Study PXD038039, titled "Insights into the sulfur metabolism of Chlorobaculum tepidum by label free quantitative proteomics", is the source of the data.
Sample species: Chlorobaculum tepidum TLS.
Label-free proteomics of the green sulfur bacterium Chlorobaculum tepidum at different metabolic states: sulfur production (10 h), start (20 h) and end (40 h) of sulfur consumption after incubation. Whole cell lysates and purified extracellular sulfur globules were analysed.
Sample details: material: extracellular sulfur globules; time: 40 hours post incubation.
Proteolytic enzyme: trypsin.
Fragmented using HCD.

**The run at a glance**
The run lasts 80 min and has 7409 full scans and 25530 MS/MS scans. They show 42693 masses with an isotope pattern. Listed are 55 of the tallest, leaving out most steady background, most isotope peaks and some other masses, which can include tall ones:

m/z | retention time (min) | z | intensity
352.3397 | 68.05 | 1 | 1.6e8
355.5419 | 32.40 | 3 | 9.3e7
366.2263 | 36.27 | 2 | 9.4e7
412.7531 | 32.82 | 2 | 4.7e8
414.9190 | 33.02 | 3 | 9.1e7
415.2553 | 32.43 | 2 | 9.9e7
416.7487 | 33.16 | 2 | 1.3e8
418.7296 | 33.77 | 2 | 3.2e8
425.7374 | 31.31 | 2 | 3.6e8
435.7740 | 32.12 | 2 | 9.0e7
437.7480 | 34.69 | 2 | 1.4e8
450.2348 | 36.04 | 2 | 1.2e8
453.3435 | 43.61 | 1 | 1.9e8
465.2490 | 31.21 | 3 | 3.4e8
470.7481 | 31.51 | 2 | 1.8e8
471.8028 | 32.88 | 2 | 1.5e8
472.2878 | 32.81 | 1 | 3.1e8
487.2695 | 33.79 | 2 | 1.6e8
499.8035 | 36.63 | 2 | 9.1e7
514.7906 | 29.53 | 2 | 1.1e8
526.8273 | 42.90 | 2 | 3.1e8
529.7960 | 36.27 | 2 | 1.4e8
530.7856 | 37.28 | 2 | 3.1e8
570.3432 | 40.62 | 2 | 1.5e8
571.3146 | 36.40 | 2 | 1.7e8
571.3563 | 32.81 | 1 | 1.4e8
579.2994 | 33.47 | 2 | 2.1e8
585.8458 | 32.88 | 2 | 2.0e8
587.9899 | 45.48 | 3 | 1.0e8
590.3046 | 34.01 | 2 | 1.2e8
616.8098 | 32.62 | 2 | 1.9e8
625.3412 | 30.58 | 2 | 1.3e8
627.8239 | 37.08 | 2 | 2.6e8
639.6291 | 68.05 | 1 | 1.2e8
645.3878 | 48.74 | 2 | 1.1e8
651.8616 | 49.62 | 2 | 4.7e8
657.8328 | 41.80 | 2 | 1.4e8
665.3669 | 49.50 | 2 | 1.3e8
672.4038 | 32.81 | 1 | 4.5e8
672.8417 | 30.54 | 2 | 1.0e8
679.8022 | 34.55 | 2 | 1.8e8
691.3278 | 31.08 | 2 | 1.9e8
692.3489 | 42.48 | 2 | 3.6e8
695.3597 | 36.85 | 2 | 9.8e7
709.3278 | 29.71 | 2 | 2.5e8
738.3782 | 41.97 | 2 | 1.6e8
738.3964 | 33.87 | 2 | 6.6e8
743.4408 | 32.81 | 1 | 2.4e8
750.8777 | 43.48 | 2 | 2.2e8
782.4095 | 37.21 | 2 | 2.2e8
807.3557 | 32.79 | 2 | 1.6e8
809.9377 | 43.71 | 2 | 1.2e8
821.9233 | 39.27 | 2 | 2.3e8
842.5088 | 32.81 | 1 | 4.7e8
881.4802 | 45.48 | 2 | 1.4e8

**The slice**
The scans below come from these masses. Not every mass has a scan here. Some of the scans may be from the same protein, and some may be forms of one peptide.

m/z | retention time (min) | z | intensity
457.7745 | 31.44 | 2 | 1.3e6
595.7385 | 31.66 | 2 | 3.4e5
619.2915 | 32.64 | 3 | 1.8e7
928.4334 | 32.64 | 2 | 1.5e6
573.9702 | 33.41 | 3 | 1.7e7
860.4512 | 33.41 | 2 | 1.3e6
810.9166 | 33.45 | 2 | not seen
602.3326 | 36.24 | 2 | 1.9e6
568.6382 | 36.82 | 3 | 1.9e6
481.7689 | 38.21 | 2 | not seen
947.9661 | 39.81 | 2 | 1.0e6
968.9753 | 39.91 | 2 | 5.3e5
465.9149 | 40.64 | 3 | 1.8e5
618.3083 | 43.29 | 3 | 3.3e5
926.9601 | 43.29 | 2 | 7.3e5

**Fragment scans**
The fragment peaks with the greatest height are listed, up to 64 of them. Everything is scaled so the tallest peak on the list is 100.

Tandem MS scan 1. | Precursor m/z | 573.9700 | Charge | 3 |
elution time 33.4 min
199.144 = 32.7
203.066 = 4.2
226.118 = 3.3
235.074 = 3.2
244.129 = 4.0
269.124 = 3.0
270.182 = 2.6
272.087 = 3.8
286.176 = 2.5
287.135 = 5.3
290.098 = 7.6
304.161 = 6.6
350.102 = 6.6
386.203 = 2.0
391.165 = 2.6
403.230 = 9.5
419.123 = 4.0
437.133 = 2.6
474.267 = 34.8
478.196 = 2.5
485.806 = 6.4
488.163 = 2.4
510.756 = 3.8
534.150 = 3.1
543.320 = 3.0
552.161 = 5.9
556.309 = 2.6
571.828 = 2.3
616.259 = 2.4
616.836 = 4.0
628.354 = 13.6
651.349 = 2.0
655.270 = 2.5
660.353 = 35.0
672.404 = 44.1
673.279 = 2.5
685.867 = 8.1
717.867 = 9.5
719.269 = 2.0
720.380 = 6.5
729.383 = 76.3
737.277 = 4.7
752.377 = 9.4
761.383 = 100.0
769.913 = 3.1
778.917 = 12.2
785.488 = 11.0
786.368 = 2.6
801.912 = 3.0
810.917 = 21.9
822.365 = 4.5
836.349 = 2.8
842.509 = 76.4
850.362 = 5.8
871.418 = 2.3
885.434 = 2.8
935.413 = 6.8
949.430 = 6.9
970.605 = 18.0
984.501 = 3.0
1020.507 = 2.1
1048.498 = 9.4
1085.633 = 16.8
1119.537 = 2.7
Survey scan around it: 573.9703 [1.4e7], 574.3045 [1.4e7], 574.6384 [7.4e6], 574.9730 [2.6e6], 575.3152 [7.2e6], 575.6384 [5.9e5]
Rank 1: VVSDSM(ox)DKGIVVAVER
How sure: 0.99
Protein: Small ribosomal subunit protein uS17 (rpsQ, Q8KAI1)
Identified fragments:
y14 2+	761.383
y8	842.509
y14-CH4SO 2+	729.383
y6	672.404
y12 2+	660.353
y4	474.267
b2	199.144
y15 2+	810.917
y9	970.605
y10	1085.633
y12-CH4SO 2+	628.354
y15-CH4SO 2+	778.917
y7	785.488
y3	403.230
y13 2+	717.867
b10	1048.498
y14-H2O 2+	752.377
y13-CH4SO 2+	685.867
internal-SDS	290.098
b9	935.413
internal-DSM(ox)	350.102
y2	304.161
y9 2+	485.806
y2-NH3	287.135
internal-SD	203.066
internal-DK	244.129
y11 2+	616.836
internal-SDS-H2O	272.087
internal-SM(ox)	235.074
y15-H2O 2+	801.912
b10-CH4SO	984.501
y10 2+	543.320
internal-SDSM(ox)	437.133
internal-M(ox)DK	391.165
y5-NH3	556.309
internal-GIV	270.182
b3	286.176
internal-SM(ox)DK	478.196
b9-CH4SO	871.418
a10	1020.507
y3-NH3	386.203
y12-H2O 2+	651.349

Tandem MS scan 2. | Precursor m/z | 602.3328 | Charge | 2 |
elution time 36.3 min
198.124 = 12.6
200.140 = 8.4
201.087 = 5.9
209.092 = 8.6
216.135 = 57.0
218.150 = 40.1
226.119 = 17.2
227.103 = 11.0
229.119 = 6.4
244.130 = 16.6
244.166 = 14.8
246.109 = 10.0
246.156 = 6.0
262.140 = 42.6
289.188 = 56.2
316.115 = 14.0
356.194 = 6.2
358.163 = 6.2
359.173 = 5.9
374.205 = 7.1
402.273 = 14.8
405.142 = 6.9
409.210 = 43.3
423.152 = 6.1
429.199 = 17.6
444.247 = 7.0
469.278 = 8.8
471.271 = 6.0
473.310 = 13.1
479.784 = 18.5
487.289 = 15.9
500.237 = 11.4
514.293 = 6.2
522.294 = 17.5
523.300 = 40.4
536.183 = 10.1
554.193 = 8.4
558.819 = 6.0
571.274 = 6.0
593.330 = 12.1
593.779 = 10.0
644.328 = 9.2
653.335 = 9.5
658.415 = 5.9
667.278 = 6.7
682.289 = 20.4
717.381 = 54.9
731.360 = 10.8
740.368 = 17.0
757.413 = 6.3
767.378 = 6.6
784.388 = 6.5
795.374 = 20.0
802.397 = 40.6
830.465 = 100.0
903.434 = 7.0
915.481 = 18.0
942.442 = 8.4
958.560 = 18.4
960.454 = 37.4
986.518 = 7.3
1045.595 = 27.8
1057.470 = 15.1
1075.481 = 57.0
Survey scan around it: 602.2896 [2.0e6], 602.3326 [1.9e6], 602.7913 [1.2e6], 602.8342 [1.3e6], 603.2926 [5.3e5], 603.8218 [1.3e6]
Rank 1: SASKLDEAIAAK
How sure: 0.99
Protein: Sulfur oxidation protein SoxY (soxY, Q8KDM9)
Identified fragments:
y8	830.465
internal-SK	216.135
y3	289.188
y7	717.381
b8	802.397
y10 2+	523.300
y2	218.150
y10	1045.595
y9 2+	479.784
y9	958.560
b9	915.481
internal-LDEA	429.199
b5	487.289
y4	402.273
internal-DEA	316.115
y5	473.310
internal-SK-H2O	198.124
parent-H2O 2+	593.330
b7	731.360
b3	246.109
b5-H2O	469.278
y2-H2O	200.140
b10	986.518
b4	374.205
internal-SKLD	444.247
b8-H2O	784.388
internal-LD	229.119
internal-LDE	358.163
b4-H2O	356.194
y10-H2O 2+	514.293
y9-NH3 2+	471.271
y11 2+	558.819
internal-EA	201.087

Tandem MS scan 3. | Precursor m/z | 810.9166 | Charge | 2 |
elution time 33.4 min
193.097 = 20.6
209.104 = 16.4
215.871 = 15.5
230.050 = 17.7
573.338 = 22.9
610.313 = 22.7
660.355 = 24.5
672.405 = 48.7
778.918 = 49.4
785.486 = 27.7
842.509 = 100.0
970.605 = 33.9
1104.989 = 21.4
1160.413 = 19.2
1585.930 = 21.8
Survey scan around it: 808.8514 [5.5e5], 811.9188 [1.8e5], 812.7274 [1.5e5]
Relative to scan 1, this peptide measures about 99.07 Da lighter. Recurring here: that scan's y6, y7, y8, y9 and y12 2+.
Rank 1: VSDSM(ox)DKGIVVAVER
How sure: 0.90
Protein: Small ribosomal subunit protein uS17 (rpsQ, Q8KAI1)
Identified fragments:
y8	842.509
parent-CH4SO 2+	778.918
y6	672.405
y9	970.605
y7	785.486
y12 2+	660.355
y5	573.338

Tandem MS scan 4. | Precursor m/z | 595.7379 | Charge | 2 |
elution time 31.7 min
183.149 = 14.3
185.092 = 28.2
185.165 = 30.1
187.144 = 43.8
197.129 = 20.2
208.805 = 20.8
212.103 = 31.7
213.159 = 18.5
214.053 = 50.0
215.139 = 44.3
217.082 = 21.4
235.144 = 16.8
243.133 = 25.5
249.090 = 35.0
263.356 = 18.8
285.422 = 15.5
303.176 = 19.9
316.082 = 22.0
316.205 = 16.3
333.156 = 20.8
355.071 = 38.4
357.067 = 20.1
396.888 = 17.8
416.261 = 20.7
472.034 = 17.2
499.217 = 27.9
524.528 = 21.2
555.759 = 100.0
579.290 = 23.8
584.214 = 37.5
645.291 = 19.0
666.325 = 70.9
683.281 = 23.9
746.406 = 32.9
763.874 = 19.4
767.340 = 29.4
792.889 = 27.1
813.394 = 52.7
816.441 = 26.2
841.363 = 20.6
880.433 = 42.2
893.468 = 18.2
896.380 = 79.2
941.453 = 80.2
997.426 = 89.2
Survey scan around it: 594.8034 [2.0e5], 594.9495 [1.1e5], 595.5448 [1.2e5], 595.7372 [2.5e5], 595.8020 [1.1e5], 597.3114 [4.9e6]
Rank 1: unknown

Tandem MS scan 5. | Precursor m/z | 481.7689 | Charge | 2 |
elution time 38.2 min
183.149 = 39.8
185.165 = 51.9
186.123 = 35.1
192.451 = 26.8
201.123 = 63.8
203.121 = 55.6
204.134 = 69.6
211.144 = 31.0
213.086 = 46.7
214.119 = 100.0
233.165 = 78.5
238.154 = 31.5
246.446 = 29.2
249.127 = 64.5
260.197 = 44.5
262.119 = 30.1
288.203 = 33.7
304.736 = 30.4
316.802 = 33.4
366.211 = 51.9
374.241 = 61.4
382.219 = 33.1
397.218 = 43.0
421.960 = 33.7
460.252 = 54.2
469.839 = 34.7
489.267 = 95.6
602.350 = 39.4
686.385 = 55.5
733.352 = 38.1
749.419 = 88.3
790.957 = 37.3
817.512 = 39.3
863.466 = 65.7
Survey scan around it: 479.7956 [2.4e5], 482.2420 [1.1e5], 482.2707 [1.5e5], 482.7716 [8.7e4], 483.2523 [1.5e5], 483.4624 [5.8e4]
Rank 1: VNFIDGGLK
How sure: 0.99
Protein: Glycosyl transferase (CT0919, Q8KDX5)
Identified fragments:
b2	214.119
y5	489.267
y7	749.419
y8	863.466
y4	374.241
y7-H2O 2+	366.211
y2	260.197
y6	602.350
a2	186.123

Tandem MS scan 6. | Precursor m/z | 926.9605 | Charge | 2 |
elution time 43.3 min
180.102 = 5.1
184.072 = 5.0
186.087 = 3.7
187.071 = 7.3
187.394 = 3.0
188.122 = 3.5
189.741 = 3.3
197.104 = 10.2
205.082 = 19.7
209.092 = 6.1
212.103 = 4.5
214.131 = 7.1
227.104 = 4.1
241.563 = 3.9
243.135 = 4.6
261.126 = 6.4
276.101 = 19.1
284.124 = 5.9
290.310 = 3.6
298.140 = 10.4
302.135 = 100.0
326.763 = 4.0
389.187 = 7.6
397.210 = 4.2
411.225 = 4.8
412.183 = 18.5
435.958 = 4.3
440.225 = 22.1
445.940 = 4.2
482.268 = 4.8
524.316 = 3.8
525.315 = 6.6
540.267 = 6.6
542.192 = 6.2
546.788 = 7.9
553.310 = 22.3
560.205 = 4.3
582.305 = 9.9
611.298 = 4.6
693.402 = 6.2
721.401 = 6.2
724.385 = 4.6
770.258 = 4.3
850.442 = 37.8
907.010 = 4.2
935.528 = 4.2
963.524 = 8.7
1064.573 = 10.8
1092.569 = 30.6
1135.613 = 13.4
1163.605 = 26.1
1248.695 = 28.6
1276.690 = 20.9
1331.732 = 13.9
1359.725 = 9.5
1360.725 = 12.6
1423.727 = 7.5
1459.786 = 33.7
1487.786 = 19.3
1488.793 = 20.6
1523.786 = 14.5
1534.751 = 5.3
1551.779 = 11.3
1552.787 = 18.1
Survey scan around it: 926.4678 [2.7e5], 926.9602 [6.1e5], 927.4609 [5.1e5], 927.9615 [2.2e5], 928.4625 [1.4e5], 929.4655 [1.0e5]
Rank 1: GRPEIPAELEALM(ox)QPGE
How sure: 0.99
Protein: Thioesterase domain-containing protein (CT2140, Q8KAL6)
Identified fragments:
y3	302.135
b8	850.442
b10	1092.569
a12	1248.695
b11	1163.605
b5	553.310
b4	440.225
b12	1276.690
b14-CH4SO M+1	1488.793
y2	205.082
b14-CH4SO	1487.786
internal-M(ox)Q	276.101
y4-H2O	412.183
b14 M+1	1552.787
a14	1523.786
a11	1135.613
b13-CH4SO M+1	1360.725
b14	1551.779
a10	1064.573
internal-PAE	298.140
b2-NH3	197.104
b11 2+	582.305
b13-CH4SO	1359.725
b9	963.524
b10 2+	546.788
internal-LM(ox)Q	389.187
b13	1423.727
y2-H2O	187.071
b2	214.131
a5	525.315
internal-PAELE	540.267
internal-LM(ox)	261.126
b7	721.401
a7	693.402
internal-PE-H2O	209.092
y3-H2O	284.124
b14-NH3	1534.751
b9 2+	482.268
internal-EIPA	411.225
internal-EI	243.135
y5-NH3	560.205
a9	935.528
internal-PE	227.104

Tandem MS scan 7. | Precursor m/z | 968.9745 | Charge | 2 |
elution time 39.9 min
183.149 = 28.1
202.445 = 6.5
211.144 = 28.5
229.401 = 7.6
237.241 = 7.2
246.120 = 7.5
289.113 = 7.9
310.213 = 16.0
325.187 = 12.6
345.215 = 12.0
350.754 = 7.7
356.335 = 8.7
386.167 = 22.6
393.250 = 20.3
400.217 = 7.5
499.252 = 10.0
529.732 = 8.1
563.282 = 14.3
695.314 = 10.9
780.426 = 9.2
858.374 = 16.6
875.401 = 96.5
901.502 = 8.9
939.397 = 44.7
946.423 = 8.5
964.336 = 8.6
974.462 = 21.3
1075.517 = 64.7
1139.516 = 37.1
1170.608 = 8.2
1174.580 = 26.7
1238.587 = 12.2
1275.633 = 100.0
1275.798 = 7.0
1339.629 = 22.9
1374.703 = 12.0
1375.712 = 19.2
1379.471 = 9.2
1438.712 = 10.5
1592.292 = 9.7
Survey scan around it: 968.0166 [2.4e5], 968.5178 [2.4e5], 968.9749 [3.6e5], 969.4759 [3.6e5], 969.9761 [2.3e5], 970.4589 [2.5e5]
Rank 1: SSNPLVTVTVPM(ox)YNNER
How sure: 0.99
Protein: Glycosyl transferase (CT0919, Q8KDX5)
Identified fragments:
y11-CH4SO	1275.633
y7-CH4SO	875.401
y9-CH4SO	1075.517
y7	939.397
y9	1139.516
y10-CH4SO	1174.580
y11	1339.629
b4	386.167
y12-CH4SO M+1	1375.712
internal-PLV	310.213
internal-NPL	325.187
y10	1238.587
y12-CH4SO	1374.703
y5	695.314
y12	1438.712
b5	499.252
b8-H2O	780.426
b3	289.113

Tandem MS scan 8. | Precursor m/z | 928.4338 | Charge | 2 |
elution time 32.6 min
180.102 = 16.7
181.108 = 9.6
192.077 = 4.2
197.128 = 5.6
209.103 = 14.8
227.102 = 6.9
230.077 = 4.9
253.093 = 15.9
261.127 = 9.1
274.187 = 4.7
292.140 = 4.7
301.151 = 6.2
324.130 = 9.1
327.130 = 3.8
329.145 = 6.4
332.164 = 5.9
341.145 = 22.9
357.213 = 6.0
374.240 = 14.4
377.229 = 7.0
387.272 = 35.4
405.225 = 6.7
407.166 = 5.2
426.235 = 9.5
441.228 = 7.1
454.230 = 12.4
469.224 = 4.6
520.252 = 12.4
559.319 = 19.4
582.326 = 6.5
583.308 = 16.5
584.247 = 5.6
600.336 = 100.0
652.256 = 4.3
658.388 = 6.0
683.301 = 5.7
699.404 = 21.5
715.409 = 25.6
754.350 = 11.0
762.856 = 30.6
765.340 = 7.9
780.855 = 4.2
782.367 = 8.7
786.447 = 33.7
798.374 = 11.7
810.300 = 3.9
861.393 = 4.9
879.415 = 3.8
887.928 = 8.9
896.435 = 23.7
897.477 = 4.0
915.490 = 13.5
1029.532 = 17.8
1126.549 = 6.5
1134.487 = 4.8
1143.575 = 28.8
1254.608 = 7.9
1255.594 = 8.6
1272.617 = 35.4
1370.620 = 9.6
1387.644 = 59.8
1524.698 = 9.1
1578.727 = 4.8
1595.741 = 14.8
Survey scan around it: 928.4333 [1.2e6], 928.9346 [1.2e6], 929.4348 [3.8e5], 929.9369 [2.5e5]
Rank 1: LM(ox)AHDENNEAGVGDLVR
How sure: 0.99
Protein: Small ribosomal subunit protein uS17 (rpsQ, Q8KAI1)
Identified fragments:
y13	1387.644
y12	1272.617
y3	387.272
y8	786.447
y14 2+	762.856
y11	1143.575
y7	715.409
parent-CH4SO 2+	896.435
y5	559.319
y10	1029.532
internal-HD	253.093
internal-AH	209.103
y15	1595.741
y9	915.490
b5-CH4SO	520.252
y15 2+	798.374
internal-AH-CO	181.108
y13-NH3	1370.620
internal-AHD	324.130
y14	1524.698
b2	261.127
y12-NH3	1255.594
y12-H2O	1254.608
a4	441.228
b4-CH4SO	405.225
y11-NH3	1126.549
internal-GVGD	329.145
y6	658.388
b3	332.164
b2-CH4SO	197.128
b5	584.247
y15-NH3	1578.727
b11-CH4SO	1134.487
y2	274.187
b4	469.224
y9-H2O	897.477

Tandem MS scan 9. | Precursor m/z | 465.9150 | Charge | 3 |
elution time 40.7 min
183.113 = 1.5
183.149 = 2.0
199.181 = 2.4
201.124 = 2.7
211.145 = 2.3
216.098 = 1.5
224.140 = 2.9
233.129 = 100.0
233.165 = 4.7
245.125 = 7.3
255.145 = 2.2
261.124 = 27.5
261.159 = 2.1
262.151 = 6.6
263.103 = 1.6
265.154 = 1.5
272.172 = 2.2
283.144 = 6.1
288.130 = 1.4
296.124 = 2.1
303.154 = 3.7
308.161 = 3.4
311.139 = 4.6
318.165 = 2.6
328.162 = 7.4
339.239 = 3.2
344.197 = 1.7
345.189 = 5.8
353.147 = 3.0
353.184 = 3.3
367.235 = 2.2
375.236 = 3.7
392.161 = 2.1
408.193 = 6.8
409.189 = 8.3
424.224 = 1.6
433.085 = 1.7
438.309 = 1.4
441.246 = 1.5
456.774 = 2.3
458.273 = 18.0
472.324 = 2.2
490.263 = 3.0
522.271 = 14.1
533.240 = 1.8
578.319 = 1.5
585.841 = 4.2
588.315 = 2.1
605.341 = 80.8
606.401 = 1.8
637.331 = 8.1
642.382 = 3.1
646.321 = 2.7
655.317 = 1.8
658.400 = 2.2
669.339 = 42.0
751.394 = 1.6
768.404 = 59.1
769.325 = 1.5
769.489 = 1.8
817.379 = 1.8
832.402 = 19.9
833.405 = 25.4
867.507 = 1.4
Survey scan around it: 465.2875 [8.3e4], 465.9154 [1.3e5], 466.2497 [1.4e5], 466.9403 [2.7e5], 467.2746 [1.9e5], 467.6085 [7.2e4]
Rank 1: M(ox)KEQLIFDLSR
How sure: 0.90
Protein: Probable glycine dehydrogenase (decarboxylating) subunit 2 (gcvPB, Q8KAN3)
Identified fragments:
y5	637.331
y2-NH3	245.125
y2	262.151
y3	375.236
y4	490.263
b5	646.321
b4	533.240

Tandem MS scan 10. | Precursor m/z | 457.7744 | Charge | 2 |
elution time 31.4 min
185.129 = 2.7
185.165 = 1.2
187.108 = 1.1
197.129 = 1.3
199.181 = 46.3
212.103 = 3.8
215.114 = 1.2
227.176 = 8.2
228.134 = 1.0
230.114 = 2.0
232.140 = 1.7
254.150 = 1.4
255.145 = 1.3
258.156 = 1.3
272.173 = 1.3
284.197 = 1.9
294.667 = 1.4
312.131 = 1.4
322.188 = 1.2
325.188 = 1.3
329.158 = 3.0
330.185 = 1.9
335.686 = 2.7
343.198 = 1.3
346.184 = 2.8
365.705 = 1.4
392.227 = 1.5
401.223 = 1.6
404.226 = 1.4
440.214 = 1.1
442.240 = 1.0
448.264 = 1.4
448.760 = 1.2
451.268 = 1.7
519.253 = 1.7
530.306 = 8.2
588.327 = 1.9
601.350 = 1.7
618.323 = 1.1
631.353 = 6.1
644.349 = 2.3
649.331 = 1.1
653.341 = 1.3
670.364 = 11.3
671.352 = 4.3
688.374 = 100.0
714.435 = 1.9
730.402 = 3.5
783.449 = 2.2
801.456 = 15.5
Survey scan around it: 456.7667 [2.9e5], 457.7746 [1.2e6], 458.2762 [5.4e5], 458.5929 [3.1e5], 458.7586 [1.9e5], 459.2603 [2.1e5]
Rank 1: IIGTALNGR
How sure: 0.99
Protein: Thioesterase domain-containing protein (CT2140, Q8KAL6)
Identified fragments:
y7	688.374
a2	199.181
y8	801.456
y7-H2O	670.364
y5	530.306
b2	227.176
y6	631.353
y7-NH3	671.352
internal-GTA-H2O	212.103
y3-NH3	329.158
y3	346.184
y7-H2O 2+	335.686
internal-AL	185.129
y8-H2O	783.449
internal-GTA	230.114
b3	284.197
y2	232.140
y8-H2O 2+	392.227
internal-IGTA	343.198
y2-NH3	215.114
y4-NH3	442.240
internal-LN	228.134

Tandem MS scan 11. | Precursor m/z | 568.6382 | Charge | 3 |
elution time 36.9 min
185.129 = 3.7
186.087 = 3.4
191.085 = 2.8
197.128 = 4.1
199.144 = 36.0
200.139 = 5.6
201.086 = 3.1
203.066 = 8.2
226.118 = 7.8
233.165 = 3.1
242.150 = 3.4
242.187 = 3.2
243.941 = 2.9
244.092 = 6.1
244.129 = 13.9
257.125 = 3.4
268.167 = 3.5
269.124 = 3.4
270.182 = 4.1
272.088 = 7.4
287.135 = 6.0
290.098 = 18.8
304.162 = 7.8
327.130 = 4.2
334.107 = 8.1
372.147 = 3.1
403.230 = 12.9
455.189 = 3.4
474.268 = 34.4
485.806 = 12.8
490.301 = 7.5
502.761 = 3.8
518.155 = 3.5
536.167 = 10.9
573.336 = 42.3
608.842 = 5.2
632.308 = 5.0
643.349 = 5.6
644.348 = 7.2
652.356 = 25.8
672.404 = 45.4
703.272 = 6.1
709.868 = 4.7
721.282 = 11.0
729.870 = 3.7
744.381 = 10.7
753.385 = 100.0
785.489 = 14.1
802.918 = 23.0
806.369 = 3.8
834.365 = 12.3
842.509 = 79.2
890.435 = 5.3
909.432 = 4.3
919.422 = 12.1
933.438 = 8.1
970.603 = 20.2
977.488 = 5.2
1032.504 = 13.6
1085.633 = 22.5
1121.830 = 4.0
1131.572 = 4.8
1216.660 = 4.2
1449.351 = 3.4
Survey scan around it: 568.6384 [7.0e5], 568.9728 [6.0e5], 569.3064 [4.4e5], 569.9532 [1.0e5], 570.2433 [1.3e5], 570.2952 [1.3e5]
Compared with scan 1, the neutral mass is about 16.00 Da lighter. Recurring here: scan 1's y3, y4, y6, y7, y8, y9, y9 2+ and y10. Moved by the same mass, divided by the ion's charge: scan 1's b9 to 919.422, b10 to 1032.504, y11 2+ to 608.842, y12 2+ to 652.356, y13 2+ to 709.868.
Rank 1: VVSDSMDKGIVVAVER
How sure: 0.99
Protein: Small ribosomal subunit protein uS17 (rpsQ, Q8KAI1)
Identified fragments:
y14 2+	753.385
y8	842.509
y6	672.404
y5	573.336
b2	199.144
y4	474.268
y12 2+	652.356
y15 2+	802.918
y10	1085.633
y9	970.603
internal-SDS	290.098
y7	785.489
internal-DK	244.129
b10	1032.504
y3	403.230
y9 2+	485.806
b9	919.422
y14-H2O 2+	744.381
internal-SD	203.066
internal-DSM	334.107
y2	304.162
internal-SDS-H2O	272.088
y2-NH3	287.135
y12-H2O 2+	643.349
y11 2+	608.842
b11	1131.572
y13 2+	709.868
internal-GIV	270.182
b3-H2O	268.167

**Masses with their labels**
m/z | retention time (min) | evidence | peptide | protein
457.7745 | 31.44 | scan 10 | IIGTALNGR | Thioesterase domain-containing protein (Q8KAL6)
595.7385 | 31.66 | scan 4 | no label | -
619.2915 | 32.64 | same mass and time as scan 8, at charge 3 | LM(ox)AHDENNEAGVGDLVR | rpsQ
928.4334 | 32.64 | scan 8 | LM(ox)AHDENNEAGVGDLVR | rpsQ
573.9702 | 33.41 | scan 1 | VVSDSM(ox)DKGIVVAVER | rpsQ
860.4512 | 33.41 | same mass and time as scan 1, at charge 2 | VVSDSM(ox)DKGIVVAVER | rpsQ
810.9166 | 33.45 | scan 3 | VSDSM(ox)DKGIVVAVER | rpsQ
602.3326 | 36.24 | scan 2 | SASKLDEAIAAK | soxY
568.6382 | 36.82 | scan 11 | VVSDSMDKGIVVAVER | rpsQ
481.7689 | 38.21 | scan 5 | VNFIDGGLK | Glycosyl transferase (Q8KDX5)
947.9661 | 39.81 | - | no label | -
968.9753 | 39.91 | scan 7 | SSNPLVTVTVPM(ox)YNNER | Glycosyl transferase (Q8KDX5)
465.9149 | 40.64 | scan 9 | M(ox)KEQLIFDLSR | gcvPB
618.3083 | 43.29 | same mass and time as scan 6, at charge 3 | GRPEIPAELEALM(ox)QPGE | Thioesterase domain-containing protein (Q8KAL6)
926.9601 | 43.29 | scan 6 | GRPEIPAELEALM(ox)QPGE | Thioesterase domain-containing protein (Q8KAL6)

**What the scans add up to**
- Scans 1, 3, 8 and 11: 3 peptides of Small ribosomal subunit protein uS17 (rpsQ, Q8KAI1). These scans cover residues 18-33 and 50-66 of its 89 residues.
- Scans 5 and 7: 2 peptides of Glycosyl transferase (CT0919, Q8KDX5). These scans cover residues 4-20 and 139-147 of its 288 residues.
- Scans 6 and 10: 2 peptides of Thioesterase domain-containing protein (CT2140, Q8KAL6). These scans cover residues 112-137 of its 137 residues.